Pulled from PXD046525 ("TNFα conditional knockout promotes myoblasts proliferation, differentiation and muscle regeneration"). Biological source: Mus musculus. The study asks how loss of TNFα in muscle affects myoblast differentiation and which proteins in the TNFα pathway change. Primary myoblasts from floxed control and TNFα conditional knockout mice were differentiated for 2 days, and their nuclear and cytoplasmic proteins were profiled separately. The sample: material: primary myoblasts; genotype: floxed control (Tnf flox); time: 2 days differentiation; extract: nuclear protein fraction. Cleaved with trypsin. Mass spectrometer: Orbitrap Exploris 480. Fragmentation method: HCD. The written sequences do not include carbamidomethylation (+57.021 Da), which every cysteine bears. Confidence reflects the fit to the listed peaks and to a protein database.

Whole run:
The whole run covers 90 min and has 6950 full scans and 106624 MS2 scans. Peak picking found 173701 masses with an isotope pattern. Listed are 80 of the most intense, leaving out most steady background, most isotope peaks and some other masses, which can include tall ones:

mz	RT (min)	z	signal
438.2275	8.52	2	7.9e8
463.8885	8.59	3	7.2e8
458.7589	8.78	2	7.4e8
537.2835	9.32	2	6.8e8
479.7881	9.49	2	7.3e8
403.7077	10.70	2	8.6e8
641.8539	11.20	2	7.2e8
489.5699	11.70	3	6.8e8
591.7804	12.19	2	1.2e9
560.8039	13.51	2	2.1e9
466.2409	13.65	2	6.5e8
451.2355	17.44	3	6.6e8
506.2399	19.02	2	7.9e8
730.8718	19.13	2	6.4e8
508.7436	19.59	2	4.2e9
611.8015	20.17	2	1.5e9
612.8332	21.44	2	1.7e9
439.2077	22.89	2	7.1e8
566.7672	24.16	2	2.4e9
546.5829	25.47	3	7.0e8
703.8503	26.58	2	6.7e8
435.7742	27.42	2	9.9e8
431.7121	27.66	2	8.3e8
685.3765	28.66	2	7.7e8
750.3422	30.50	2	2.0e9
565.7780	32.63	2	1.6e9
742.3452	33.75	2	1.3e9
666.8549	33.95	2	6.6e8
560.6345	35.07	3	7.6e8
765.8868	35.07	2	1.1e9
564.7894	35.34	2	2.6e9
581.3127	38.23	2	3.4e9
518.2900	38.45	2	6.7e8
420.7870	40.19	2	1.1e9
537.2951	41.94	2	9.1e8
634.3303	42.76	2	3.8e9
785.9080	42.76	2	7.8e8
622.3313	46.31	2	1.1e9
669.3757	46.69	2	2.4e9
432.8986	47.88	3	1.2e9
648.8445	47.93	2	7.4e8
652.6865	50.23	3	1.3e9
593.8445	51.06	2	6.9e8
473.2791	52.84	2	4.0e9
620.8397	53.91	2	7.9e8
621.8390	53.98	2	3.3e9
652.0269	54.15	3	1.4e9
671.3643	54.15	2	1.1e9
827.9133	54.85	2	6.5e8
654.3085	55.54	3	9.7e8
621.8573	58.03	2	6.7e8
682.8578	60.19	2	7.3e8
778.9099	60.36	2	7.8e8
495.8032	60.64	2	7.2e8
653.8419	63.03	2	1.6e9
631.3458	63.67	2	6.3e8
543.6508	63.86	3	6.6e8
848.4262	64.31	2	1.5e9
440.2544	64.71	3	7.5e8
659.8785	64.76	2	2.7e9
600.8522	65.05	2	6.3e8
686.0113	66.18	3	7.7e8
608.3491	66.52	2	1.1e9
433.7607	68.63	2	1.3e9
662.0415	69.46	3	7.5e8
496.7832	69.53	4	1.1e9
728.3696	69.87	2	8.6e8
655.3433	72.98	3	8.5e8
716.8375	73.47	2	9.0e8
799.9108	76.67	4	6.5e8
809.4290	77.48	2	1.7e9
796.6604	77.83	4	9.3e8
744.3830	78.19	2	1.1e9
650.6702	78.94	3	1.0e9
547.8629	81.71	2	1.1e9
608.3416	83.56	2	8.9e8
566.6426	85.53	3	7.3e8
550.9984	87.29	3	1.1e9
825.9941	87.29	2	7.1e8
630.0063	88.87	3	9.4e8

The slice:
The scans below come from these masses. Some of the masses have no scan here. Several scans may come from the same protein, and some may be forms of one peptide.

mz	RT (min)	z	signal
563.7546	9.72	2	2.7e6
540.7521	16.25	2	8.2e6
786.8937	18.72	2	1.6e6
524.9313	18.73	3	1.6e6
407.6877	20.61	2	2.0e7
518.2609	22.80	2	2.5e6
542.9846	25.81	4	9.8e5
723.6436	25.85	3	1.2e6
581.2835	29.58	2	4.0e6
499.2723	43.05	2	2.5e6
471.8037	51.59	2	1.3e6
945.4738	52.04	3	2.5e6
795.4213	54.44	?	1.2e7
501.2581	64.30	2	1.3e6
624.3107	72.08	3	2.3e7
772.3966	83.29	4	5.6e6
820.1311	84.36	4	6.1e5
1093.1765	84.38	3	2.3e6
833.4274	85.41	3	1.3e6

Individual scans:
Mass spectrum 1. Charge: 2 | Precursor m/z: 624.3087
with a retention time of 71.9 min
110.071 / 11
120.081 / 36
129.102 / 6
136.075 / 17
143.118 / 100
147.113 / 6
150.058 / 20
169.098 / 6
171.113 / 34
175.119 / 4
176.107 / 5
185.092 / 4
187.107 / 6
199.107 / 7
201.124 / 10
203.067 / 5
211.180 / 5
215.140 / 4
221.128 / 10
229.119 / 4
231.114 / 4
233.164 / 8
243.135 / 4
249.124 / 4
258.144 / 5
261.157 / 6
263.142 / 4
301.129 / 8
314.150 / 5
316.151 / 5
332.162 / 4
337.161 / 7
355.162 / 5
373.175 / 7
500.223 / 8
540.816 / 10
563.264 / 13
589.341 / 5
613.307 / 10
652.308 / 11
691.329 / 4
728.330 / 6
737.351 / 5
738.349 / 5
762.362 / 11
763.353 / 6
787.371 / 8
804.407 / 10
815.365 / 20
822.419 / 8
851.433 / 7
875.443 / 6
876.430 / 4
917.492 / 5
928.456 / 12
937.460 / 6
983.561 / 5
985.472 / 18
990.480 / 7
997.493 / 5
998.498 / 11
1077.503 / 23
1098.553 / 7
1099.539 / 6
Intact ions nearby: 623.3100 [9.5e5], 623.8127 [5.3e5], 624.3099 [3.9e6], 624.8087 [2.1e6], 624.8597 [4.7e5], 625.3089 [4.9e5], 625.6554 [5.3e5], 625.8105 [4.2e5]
Putative peptide: GISDLAQHYLM - near certain
From: T-complex protein 1 subunit gamma (Cct3, P80318)
Matched peaks: 110.071 is imm H | 136.075 is imm Y | 143.118 is a2 | 150.058 is y1 | 171.113 is b2 | 201.124 is internal IS | 203.067 is internal SD | 229.119 is internal DL | 258.144 is b3 | 263.142 is y2 | 301.129 is internal HY | 316.151 is internal ISD | 337.161 is internal AQH | 355.162 is b4-H2O | 373.175 is b4 | 500.223 is internal AQHY | 563.264 is y4 | 691.329 is y5 | 762.362 is y6 | 804.407 is b8-H2O | 822.419 is b8 | 875.443 is y7 | 985.472 is b9 | 990.480 is y8 | 1077.503 is y9 | 1098.553 is b10

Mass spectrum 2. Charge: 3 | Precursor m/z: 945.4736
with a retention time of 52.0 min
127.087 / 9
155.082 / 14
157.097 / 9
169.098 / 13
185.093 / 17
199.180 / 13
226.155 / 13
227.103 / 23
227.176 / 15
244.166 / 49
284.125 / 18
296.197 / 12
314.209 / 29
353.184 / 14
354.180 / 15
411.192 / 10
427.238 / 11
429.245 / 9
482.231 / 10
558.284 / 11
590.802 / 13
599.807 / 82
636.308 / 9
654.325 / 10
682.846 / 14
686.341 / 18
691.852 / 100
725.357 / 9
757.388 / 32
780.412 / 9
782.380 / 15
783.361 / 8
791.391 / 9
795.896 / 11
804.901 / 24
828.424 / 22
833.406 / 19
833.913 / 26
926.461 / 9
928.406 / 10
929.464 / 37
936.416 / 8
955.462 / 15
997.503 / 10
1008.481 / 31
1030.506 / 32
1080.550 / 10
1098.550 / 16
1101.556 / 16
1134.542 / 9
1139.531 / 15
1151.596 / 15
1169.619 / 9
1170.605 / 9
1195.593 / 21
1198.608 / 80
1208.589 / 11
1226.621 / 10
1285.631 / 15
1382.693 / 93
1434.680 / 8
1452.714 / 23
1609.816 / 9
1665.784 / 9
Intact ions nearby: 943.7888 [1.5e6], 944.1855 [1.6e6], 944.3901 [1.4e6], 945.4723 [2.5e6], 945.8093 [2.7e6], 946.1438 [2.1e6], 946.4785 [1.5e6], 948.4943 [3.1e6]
Putative peptide: LLSMPGAQGAATAGPEPSPATTAAQEGQPK - near certain
From: Histone-lysine N-methyltransferase EHMT2 (Ehmt2, Q9Z148)
Matched peaks: 127.087 is internal PG-CO | 155.082 is internal PG | 157.097 is internal PS-CO | 169.098 is internal PA | 185.093 is internal PS | 199.180 is a2 | 226.155 is y2-H2O | 227.103 is internal PE | 227.176 is b2 | 244.166 is y2 | 284.125 is internal GPE | 296.197 is b3-H2O | 314.209 is b3 | 353.184 is internal PSPA | 354.180 is internal PGAQ | 427.238 is b4-H2O | 429.245 is y4 | 558.284 is y5 | 590.802 is y12-H2O 2+ | 599.807 is y12 2+ | 682.846 is y14-H2O 2+ | 686.341 is y6 | 691.852 is y14 2+ | 757.388 is y7 | 780.412 is b8-H2O | 795.896 is y16-H2O 2+ | 804.901 is y16 2+ | 828.424 is y8 | 833.406 is y17 2+ | 833.913 is y17 2+ isotope | 926.461 is b10 | 929.464 is y9 | 997.503 is b11 | 1030.506 is y10 | 1080.550 is b12-H2O | 1098.550 is b12 | 1101.556 is y11 | 1151.596 is b13-H2O | 1169.619 is b13 | 1195.593 is y26 2+ | 1198.608 is y12 | 1208.589 is b14-H2O | 1226.621 is b14 | 1285.631 is y13 | 1382.693 is y14 | 1434.680 is b16-H2O | 1452.714 is b16 | 1665.784 is y17

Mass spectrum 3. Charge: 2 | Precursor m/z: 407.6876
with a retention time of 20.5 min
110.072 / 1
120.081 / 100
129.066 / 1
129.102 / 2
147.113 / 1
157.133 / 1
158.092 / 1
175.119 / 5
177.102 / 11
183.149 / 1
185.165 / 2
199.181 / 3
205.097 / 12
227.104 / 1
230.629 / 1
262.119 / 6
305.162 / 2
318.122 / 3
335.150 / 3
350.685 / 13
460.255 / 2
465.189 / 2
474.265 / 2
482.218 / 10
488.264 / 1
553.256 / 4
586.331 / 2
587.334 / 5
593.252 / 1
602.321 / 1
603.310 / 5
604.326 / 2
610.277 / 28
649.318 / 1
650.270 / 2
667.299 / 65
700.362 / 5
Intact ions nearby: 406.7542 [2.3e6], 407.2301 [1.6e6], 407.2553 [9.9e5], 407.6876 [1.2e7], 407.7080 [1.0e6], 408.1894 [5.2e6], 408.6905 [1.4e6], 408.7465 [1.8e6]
Putative peptide: FGGAFCR - near certain
From: Transcriptional regulator protein Pur-beta (Purb, O35295)
Matched peaks: 120.081 is imm F | 129.066 is internal GA | 158.092 is y1-NH3 | 175.119 is y1 | 177.102 is a2 | 205.097 is b2 | 262.119 is b3 | 318.122 is y2-NH3 | 335.150 is y2 | 465.189 is y3-NH3 | 482.218 is y3 | 553.256 is y4 | 593.252 is y5-NH3 | 610.277 is y5 | 650.270 is y6-NH3 | 667.299 is y6

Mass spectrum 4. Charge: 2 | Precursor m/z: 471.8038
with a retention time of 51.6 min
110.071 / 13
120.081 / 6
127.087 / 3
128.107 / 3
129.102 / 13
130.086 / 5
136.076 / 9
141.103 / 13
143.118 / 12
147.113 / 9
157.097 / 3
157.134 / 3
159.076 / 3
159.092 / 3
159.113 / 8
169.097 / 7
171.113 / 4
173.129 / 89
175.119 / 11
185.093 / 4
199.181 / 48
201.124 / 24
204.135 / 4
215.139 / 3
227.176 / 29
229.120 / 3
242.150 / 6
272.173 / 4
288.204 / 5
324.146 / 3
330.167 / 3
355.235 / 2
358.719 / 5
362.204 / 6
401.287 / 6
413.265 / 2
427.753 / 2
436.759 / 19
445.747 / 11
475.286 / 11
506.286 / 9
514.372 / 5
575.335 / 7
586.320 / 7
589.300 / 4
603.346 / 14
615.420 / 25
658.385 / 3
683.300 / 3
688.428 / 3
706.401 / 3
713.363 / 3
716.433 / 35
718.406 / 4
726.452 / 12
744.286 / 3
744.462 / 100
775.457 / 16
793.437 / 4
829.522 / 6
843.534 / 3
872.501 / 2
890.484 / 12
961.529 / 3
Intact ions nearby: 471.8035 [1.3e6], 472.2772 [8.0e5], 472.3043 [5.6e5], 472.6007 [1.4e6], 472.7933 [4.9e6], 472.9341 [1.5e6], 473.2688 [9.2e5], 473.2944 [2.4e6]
Putative peptide: LLIQLSAGK - near certain
From: Trafficking protein particle complex subunit 6B (Trappc6b, Q9D289)
Matched peaks: 129.102 is y1-H2O | 130.086 is y1-NH3 | 147.113 is y1 | 199.181 is a2 | 204.135 is y2 | 227.176 is b2 | 355.235 is internal LIQ | 358.719 is y7 2+ | 362.204 is y4 | 475.286 is y5 | 586.320 is y6-NH3 | 603.346 is y6 | 716.433 is y7 | 829.522 is y8
Likely co-fragmented peptide: TVETLLLR (2+), giving 175.119 is y1 | 201.124 is b2 | 288.204 is y2 | 330.167 is b3 | 401.287 is y3 | 514.372 is y4 | 615.420 is y5 | 744.462 is y6 | 843.534 is y7

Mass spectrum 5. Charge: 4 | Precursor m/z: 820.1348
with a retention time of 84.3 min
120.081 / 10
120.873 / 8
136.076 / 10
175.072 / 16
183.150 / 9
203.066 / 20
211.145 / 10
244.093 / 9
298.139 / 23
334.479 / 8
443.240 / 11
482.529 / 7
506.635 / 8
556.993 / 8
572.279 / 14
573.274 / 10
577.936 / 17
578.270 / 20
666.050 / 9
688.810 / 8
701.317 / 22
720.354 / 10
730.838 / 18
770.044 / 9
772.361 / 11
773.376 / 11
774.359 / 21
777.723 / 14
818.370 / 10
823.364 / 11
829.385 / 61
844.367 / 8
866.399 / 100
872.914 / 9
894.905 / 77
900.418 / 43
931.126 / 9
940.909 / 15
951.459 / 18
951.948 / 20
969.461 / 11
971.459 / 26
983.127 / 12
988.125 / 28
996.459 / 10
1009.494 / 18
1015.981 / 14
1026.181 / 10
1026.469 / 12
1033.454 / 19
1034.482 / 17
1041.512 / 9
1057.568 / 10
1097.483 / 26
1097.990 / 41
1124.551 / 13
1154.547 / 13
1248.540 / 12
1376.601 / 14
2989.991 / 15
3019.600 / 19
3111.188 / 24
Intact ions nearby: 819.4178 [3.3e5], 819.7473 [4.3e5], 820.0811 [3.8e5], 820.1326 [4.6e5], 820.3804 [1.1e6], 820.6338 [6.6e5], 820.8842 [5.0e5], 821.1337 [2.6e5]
Putative peptide: DSLGDFIEHYAQLGPSSPEQLAAGAEEGGGPR with a sodium ion in place of a proton (+21.982 Da) (unlocalised) - very likely
From: Transcriptional regulator protein Pur-beta (Purb, O35295)
Matched peaks: 120.081 is imm F | 136.076 is imm Y | 175.072 is a2 | 203.066 is b2 | 244.093 is internal EGG | 298.139 is b3-H2O | 443.240 is y5 | 572.279 is y6 | 688.810 is b12 2+ | 701.317 is y7 | 730.838 is y15 2+ | 772.361 is y8 | 774.359 is y16 2+ | 829.385 is y9 | 866.399 is y18 2+ | 894.905 is y19 2+ | 900.418 is y10 | 951.459 is y20 2+ | 971.459 is y11 | 988.125 is y29 3+ | 996.459 is b9-H2O | 1033.454 is b19 2+ | 1097.483 is b20 2+ | 1097.990 is b20 2+ isotope | 1248.540 is b11 | 1376.601 is b12

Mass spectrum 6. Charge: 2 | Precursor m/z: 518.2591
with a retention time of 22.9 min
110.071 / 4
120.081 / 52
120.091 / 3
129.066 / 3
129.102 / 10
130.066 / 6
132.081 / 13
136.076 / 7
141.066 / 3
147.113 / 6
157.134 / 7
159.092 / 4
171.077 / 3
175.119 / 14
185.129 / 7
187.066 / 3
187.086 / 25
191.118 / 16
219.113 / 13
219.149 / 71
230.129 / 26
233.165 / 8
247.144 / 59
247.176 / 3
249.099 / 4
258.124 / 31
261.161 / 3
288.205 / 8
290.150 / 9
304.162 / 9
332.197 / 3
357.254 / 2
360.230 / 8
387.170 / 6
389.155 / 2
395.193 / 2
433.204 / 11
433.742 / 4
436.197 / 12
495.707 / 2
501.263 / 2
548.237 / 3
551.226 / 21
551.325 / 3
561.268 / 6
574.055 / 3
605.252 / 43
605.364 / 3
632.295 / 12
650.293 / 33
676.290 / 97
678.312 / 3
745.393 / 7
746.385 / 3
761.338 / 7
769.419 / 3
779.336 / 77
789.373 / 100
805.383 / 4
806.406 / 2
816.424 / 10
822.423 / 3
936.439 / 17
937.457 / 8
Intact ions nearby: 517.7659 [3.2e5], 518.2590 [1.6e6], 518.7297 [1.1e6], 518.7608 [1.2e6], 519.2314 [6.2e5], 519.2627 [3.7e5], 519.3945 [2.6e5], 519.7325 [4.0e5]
Putative peptide: VFIAGDEER - near certain
From: Inactive tyrosine-protein kinase 7 (Ptk7, Q8BKG3)
Matched peaks: 120.081 is imm F | 129.066 is internal AG | 157.134 is internal IA-CO | 175.119 is y1 | 185.129 is internal IA | 219.149 is a2 | 233.165 is internal FI-CO | 247.144 is b2 | 261.161 is internal FI | 304.162 is y2 | 332.197 is internal FIA | 360.230 is b3 | 395.193 is y7 2+ | 433.204 is y3 | 548.237 is y4 | 605.252 is y5 | 676.290 is y6 | 789.373 is y7 | 936.439 is y8

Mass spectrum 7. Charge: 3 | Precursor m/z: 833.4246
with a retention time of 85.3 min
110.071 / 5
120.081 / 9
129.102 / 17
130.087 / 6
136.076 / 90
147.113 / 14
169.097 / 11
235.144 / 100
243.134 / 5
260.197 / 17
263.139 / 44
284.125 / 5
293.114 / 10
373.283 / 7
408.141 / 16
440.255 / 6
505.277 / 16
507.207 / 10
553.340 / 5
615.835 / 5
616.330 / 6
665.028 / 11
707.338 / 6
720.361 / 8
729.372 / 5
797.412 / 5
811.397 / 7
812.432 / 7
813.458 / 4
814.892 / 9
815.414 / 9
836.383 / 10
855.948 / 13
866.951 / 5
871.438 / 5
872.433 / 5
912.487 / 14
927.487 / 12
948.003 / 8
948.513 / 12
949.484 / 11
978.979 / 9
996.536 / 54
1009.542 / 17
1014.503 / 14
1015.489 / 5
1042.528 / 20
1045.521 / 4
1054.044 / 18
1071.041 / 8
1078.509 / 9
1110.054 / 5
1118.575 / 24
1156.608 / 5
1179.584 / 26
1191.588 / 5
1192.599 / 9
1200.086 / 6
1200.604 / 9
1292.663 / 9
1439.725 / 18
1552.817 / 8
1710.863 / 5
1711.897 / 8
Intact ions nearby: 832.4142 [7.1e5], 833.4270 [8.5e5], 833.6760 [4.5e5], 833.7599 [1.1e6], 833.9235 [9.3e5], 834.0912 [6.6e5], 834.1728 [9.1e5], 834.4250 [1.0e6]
Putative peptide: VYEDPALSAIFLHN(+0.98)NYNYILK - very likely; else VYEDPALSAIFLHNN(+0.98)YNYILK - long shot
The site of the modification is ambiguous.
From: Exocyst complex component 7 (Exoc7, O35250)
Matched peaks (top candidate): 110.071 is imm H | 120.081 is imm F | 129.102 is y1-H2O | 130.087 is y1-NH3 | 136.076 is imm Y | 147.113 is y1 | 169.097 is internal PA | 235.144 is a2 | 260.197 is y2 | 263.139 is b2 | 284.125 is internal DPA | 293.114 is internal YE | 373.283 is y3 | 408.141 is internal YED | 507.207 is b4 | 720.361 is y11 2+ | 812.432 is y13 2+ | 813.458 is y6 | 855.948 is y14 2+ | 912.487 is y15 2+ | 927.487 is y7 | 948.003 is y16 2+ | 948.513 is y16 2+ isotope | 996.536 is y17 2+ | 1042.528 is y8 | 1045.521 is y18-NH3 2+ | 1054.044 is y18 2+ | 1110.054 is y19-NH3 2+ | 1118.575 is y19 2+ | 1179.584 is y9 | 1191.588 is y20-NH3 2+ | 1200.086 is y20 2+ | 1292.663 is y10 | 1439.725 is y11 | 1552.817 is y12 | 1710.863 is y14

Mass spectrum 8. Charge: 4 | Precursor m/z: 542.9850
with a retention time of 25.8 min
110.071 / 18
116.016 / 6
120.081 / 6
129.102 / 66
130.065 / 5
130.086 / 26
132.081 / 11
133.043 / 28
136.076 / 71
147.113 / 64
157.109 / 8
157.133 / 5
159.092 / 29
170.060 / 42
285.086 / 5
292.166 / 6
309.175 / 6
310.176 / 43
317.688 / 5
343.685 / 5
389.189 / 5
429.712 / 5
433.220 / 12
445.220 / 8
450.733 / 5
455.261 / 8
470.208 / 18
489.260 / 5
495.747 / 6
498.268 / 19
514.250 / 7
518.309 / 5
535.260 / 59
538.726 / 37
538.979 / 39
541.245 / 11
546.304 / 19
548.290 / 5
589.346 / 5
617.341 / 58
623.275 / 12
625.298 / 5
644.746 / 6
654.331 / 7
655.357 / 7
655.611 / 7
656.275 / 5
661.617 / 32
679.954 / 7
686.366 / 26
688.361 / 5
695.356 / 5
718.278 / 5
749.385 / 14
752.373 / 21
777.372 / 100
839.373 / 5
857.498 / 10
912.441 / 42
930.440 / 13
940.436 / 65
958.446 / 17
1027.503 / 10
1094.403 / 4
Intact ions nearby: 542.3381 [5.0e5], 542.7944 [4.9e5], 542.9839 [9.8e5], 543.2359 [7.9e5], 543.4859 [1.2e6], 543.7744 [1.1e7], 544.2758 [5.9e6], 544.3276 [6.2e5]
Putative peptide: WDDRSCTEETHGFICQK - near certain
From: C-type mannose receptor 2 (Mrc2, Q64449)
Matched peaks: 110.071 is imm H | 120.081 is imm F | 129.102 is y1-H2O | 130.086 is y1-NH3 | 133.043 is imm C(cam) | 147.113 is y1 | 159.092 is imm W | 445.220 is y7 2+ | 495.747 is y8 2+ | 538.726 is precursor-NH3 4+ | 538.979 is precursor-NH3 4+ isotope | 548.290 is y4 | 623.275 is y15 3+ | 661.617 is y16 3+ | 695.356 is y5 | 752.373 is y6
Likely co-fragmented peptide: RFEIACYK (2+), giving 310.176 is y2 | 433.220 is b3 | 470.208 is y3 | 541.245 is y4 | 546.304 is b4 | 617.341 is b5 | 654.331 is y5 | 777.372 is b6 | 930.440 is y7 | 940.436 is b7

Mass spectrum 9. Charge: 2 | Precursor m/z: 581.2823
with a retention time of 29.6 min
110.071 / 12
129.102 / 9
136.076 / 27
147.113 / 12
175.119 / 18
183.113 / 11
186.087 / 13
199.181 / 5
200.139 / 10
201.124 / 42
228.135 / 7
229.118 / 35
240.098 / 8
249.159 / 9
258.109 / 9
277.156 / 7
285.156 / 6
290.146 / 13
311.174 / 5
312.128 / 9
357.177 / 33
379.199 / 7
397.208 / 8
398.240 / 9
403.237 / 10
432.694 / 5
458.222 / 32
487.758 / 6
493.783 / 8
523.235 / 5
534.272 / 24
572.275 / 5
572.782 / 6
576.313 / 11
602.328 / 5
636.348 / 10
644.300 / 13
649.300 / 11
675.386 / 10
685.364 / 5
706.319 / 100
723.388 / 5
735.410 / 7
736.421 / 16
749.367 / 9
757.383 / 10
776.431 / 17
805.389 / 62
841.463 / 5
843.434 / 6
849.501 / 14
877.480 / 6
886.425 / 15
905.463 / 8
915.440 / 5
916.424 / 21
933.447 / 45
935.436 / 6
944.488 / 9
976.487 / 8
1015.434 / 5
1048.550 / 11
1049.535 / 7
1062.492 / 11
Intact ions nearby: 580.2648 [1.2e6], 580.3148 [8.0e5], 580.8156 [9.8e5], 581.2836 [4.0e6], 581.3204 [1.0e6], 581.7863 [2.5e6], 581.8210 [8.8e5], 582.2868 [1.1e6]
Putative peptide: VEQVGDMIDR - near certain
From: Exocyst complex component 7 (Exoc7, O35250)
Matched peaks: 175.119 is y1 | 200.139 is internal QV-CO | 201.124 is a2 | 228.135 is internal QV | 229.118 is b2 | 240.098 is internal EQ-H2O | 258.109 is internal EQ | 290.146 is y2 | 357.177 is b3 | 458.222 is y8-H2O 2+ | 523.235 is y9-NH3 2+ | 534.272 is y4 | 572.275 is precursor-H2O 2+ | 572.782 is precursor-H2O 2+ isotope | 649.300 is y5 | 706.319 is y6 | 805.389 is y7 | 915.440 is y8-H2O | 916.424 is y8-NH3 | 933.447 is y8 | 1062.492 is y9
Likely co-fragmented peptide: LGNTTVICGVK (2+), giving 147.113 is y1 | 285.156 is b3 | 675.386 is y6 | 776.431 is y7 | 877.480 is y8 | 1048.550 is y10

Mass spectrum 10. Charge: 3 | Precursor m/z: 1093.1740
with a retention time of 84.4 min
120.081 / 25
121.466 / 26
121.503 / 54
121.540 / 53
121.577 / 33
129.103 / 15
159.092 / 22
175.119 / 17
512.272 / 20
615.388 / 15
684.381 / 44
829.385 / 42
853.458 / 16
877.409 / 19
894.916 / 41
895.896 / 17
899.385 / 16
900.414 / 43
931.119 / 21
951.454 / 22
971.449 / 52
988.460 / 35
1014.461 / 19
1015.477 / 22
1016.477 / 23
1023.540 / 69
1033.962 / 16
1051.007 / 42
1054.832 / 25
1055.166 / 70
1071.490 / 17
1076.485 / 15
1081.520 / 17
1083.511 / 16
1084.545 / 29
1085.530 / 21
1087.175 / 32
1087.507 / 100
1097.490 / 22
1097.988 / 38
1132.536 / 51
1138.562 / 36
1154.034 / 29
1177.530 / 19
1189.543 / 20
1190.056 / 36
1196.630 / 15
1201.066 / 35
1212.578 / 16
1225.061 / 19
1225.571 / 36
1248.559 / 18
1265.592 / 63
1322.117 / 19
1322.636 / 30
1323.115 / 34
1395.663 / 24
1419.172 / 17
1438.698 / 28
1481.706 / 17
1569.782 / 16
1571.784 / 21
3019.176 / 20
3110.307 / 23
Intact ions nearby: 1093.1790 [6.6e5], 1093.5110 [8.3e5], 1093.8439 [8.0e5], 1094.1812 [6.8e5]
The same neutral mass as scan 5, in a different charge state and at about the same time. Shared peaks include scan 5's b11, b20 2+, y9, y10, y11, y19 2+ and y20 2+.
Putative peptide: DSLGDFIEHYAQLGPSSPEQLAAGAEEGGGPR with a sodium ion in place of a proton (+21.982 Da); the site is not settled - very likely
From: Transcriptional regulator protein Pur-beta (Purb, O35295)
Matched peaks: 120.081 is imm F | 175.119 is y1 | 829.385 is y9 | 877.409 is b8 | 894.916 is y19 2+ | 900.414 is y10 | 951.454 is y20 2+ | 971.449 is y11 | 1014.461 is b9 | 1015.477 is y21 2+ | 1051.007 is y22 2+ | 1054.832 is y31 3+ | 1055.166 is y31 3+ isotope | 1084.545 is y12 | 1087.175 is precursor-H2O 3+ | 1087.507 is precursor-NH3 3+ | 1097.490 is b20 2+ | 1097.988 is b20 2+ isotope | 1132.536 is y23 2+ | 1154.034 is b21 2+ | 1177.530 is b10 | 1189.543 is b22 2+ | 1201.066 is y24 2+ | 1212.578 is y13 | 1225.061 is b23 2+ | 1225.571 is b23 2+ isotope | 1248.559 is b11 | 1265.592 is y25 2+ | 1322.117 is y26 2+ | 1395.663 is y27 2+ | 1481.706 is y29 2+

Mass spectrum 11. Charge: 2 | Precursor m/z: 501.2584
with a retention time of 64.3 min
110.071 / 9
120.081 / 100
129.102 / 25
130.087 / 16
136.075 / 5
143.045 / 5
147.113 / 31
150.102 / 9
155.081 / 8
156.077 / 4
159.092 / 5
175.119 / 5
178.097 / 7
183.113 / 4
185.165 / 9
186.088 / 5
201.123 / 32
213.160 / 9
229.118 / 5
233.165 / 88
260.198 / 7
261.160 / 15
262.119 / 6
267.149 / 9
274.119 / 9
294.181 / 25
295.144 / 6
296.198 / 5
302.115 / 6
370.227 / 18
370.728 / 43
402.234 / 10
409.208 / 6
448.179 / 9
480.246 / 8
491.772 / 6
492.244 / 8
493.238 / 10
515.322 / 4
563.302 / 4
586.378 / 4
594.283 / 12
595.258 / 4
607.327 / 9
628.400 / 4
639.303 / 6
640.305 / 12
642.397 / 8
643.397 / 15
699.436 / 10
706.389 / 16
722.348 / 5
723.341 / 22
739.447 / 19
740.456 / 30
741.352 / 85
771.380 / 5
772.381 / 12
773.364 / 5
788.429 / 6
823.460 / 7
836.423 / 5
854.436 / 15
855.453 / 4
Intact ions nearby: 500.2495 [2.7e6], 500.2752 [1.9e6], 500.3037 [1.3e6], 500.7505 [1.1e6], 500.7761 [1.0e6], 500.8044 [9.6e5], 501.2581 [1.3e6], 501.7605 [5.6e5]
Putative peptide: FIFNADFK - near certain
From: Cullin-4A (Cul4a, Q3TCH7)
Matched peaks: 120.081 is imm F | 129.102 is y1-H2O | 130.087 is y1-NH3 | 147.113 is y1 | 186.088 is internal NA | 233.165 is a2 | 261.160 is b2 | 262.119 is internal FN | 294.181 is y2 | 409.208 is y3 | 448.179 is internal FNAD | 480.246 is y4 | 594.283 is y5 | 723.341 is y6-H2O | 741.352 is y6 | 836.423 is y7-H2O | 854.436 is y7

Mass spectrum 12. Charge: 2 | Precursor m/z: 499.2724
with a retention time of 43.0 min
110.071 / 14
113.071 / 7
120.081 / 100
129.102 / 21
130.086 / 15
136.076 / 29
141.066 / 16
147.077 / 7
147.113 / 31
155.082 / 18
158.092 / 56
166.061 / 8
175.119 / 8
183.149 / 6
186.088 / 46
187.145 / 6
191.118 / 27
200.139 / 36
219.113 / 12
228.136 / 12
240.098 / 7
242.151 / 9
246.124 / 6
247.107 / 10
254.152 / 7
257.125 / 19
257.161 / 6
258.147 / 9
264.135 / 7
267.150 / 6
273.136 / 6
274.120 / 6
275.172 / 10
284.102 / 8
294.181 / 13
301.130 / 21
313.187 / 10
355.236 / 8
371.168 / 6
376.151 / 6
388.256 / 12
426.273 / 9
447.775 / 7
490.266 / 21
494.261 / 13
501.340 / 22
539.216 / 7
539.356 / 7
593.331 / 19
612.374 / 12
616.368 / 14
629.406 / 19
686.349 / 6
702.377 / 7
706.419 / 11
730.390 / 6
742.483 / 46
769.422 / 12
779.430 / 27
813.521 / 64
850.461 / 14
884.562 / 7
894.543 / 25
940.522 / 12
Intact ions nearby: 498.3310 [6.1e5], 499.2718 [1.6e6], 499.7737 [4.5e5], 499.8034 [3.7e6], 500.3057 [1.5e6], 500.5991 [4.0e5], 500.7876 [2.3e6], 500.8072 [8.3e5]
Putative peptide: QYIVAEFK - near certain
From: Tripartite motif-containing protein 26 (Trim26, Q99PN3)
Matched peaks: 120.081 is imm F | 129.102 is y1-H2O | 130.086 is y1-NH3 | 136.076 is imm Y | 147.113 is y1 | 264.135 is a2 | 274.120 is b2-H2O | 294.181 is y2 | 490.266 is precursor-H2O 2+ | 494.261 is y4 | 593.331 is y5 | 686.349 is b6-H2O | 706.419 is y6

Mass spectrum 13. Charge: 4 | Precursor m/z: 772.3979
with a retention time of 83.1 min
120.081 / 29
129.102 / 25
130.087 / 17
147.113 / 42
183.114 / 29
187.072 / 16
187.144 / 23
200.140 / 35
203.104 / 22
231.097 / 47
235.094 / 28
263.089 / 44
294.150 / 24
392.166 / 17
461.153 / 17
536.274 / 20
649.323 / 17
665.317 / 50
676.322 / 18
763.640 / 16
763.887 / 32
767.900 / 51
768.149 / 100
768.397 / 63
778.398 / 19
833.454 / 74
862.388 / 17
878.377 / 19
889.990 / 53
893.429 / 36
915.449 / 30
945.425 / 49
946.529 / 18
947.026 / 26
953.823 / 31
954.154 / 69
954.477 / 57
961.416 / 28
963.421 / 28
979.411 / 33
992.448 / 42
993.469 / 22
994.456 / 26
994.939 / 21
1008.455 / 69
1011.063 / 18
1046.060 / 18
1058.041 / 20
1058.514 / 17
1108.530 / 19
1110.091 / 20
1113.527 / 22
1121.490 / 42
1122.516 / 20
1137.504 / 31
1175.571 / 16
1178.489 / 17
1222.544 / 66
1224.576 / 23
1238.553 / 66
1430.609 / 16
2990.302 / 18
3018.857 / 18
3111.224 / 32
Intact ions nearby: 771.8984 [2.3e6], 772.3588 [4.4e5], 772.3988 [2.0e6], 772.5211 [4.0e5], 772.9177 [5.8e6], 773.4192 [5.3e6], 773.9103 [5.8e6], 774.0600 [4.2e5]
Putative peptide: QVCEDHVQAQILPFREDSLDSVLFLK - very likely
From: Cullin-4A (Cul4a, Q3TCH7)
Matched peaks: 120.081 is imm F | 129.102 is y1-H2O | 130.087 is y1-NH3 | 147.113 is y1 | 200.140 is a2 | 767.900 is precursor-H2O 4+ | 768.149 is precursor-NH3 4+ | 768.397 is precursor-NH3 4+ isotope | 833.454 is y14 2+ | 889.990 is y15 2+ | 946.529 is y16 2+ | 947.026 is y16 2+ isotope | 953.823 is y24 3+ | 954.154 is y24 3+ isotope | 979.411 is b8-NH3 | 1046.060 is y18 2+ | 1110.091 is y19 2+ | 1178.489 is b10-NH3

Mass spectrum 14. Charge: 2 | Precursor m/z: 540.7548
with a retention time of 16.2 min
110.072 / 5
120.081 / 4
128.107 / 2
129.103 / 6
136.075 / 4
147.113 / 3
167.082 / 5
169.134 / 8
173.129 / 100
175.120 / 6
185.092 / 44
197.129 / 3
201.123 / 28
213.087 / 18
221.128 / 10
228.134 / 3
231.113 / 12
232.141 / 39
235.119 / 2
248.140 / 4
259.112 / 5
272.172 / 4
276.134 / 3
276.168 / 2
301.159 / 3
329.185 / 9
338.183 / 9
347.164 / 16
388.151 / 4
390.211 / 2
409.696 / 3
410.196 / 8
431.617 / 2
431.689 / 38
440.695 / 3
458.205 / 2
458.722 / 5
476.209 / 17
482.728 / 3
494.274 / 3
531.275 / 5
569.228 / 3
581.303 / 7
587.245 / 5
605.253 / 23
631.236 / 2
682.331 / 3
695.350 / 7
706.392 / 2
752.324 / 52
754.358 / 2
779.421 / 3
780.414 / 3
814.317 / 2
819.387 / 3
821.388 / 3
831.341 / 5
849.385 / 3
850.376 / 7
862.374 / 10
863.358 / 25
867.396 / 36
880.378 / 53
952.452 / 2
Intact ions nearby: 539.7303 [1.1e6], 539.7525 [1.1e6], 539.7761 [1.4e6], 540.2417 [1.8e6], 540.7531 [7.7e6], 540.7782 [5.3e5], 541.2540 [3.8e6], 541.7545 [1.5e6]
Putative peptide: TVQFEEN(+0.98)GR - near certain
From: T-complex protein 1 subunit gamma (Cct3, P80318)
Matched peaks: 120.081 is imm F | 173.129 is a2 | 175.120 is y1 | 201.123 is b2 | 228.134 is internal VQ | 232.141 is y2 | 248.140 is internal QF-CO | 276.134 is internal QF | 329.185 is b3 | 347.164 is y3 | 431.689 is y7-H2O 2+ | 440.695 is y7 2+ | 458.205 is y4-H2O | 476.209 is y4 | 587.245 is y5-H2O | 605.253 is y5 | 752.324 is y6 | 831.341 is b7-H2O | 862.374 is y7-H2O | 863.358 is y7-NH3 | 880.378 is y7

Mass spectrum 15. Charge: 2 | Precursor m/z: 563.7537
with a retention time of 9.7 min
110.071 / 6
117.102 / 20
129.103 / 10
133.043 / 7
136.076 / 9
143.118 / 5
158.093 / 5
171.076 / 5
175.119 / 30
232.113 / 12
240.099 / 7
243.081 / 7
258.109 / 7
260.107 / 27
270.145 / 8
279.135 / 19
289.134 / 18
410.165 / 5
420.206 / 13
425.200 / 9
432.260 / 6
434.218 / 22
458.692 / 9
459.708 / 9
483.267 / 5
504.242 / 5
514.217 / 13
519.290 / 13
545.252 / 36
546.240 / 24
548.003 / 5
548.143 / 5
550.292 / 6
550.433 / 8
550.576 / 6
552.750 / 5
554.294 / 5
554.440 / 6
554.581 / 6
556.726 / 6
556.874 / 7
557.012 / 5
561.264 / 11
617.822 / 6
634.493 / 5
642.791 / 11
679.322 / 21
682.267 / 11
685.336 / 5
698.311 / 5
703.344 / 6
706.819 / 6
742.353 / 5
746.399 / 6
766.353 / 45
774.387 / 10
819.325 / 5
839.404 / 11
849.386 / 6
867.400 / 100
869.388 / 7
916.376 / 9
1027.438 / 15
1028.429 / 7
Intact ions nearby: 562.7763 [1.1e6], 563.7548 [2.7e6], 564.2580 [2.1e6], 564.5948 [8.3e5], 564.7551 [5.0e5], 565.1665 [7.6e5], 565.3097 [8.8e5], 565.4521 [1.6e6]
Putative peptide: not identified

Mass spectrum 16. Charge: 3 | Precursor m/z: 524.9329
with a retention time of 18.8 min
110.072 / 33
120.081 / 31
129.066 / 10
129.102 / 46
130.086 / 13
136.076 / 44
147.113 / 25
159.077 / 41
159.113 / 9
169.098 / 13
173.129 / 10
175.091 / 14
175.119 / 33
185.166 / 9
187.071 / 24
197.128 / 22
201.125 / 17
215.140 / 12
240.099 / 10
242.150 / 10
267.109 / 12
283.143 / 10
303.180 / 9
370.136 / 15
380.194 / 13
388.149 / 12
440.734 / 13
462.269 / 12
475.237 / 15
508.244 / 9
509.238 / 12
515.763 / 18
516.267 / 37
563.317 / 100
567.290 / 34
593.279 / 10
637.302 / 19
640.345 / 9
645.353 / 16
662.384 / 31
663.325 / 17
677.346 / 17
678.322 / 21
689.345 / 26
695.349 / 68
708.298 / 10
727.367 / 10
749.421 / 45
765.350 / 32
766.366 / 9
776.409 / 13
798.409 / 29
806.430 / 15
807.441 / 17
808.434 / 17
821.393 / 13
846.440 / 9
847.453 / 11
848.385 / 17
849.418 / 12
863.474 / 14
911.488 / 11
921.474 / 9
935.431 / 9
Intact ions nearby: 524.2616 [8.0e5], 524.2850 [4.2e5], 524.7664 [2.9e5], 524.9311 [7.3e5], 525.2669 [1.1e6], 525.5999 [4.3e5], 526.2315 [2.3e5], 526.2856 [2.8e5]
Putative peptide: EHIEQQIQTYQR - near certain
From: Exocyst complex component 7 (Exoc7, O35250)
Matched peaks: 110.072 is imm H | 136.076 is imm Y | 175.119 is y1 | 267.109 is b2 | 303.180 is y2 | 380.194 is b3 | 509.238 is b4 | 567.290 is y4 | 637.302 is b5 | 677.346 is y5-H2O | 678.322 is y5-NH3 | 695.349 is y5 | 765.350 is b6 | 808.434 is y6

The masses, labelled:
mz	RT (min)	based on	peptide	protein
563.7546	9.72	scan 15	unlabelled	-
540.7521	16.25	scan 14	TVQFEEN(+0.98)GR	Cct3
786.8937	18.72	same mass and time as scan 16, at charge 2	EHIEQQIQTYQR	Exoc7
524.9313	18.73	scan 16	EHIEQQIQTYQR	Exoc7
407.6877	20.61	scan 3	FGGAFCR	Purb
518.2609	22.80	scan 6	VFIAGDEER	Ptk7
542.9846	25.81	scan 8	WDDRSCTEETHGFICQK	Mrc2
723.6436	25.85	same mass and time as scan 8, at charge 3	WDDRSCTEETHGFICQK	Mrc2
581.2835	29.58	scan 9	VEQVGDMIDR	Exoc7
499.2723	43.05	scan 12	QYIVAEFK	Trim26
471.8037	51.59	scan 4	LLIQLSAGK	Trappc6b
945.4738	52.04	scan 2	LLSMPGAQGAATAGPEPSPATTAAQEGQPK	Ehmt2
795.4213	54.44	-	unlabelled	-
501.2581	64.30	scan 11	FIFNADFK	Cul4a
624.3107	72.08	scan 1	GISDLAQHYLM	Cct3
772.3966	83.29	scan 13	QVCEDHVQAQILPFREDSLDSVLFLK	Cul4a
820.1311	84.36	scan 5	DSLGDFIEHYAQLGPSSPEQLAAGAEEGGGPR plus a sodium ion in place of a proton (+21.982 Da), site not determined	Purb
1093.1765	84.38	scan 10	DSLGDFIEHYAQLGPSSPEQLAAGAEEGGGPR plus a sodium ion in place of a proton (+21.982 Da), site not determined	Purb
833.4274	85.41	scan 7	VYEDPALSAIFLHN(+0.98)NYNYILK (site uncertain)	Exoc7

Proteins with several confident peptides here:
- Scans 1 and 14: 2 peptides of T-complex protein 1 subunit gamma (Cct3, P80318). These scans cover residues 182-190 and 295-305 of its 545 residues.
- Scans 3, 5 and 10: 2 peptides of Transcriptional regulator protein Pur-beta (Purb, O35295). These scans cover residues 97-128 and 280-286 of its 324 residues.
- Scans 7, 9 and 16: 3 peptides of Exocyst complex component 7 (Exoc7, O35250). These scans cover residues 528-548, 572-583 and 682-691 of its 697 residues.
- Scans 11 and 13: 2 peptides of Cullin-4A (Cul4a, Q3TCH7). These scans cover residues 108-133 and 654-661 of its 759 residues.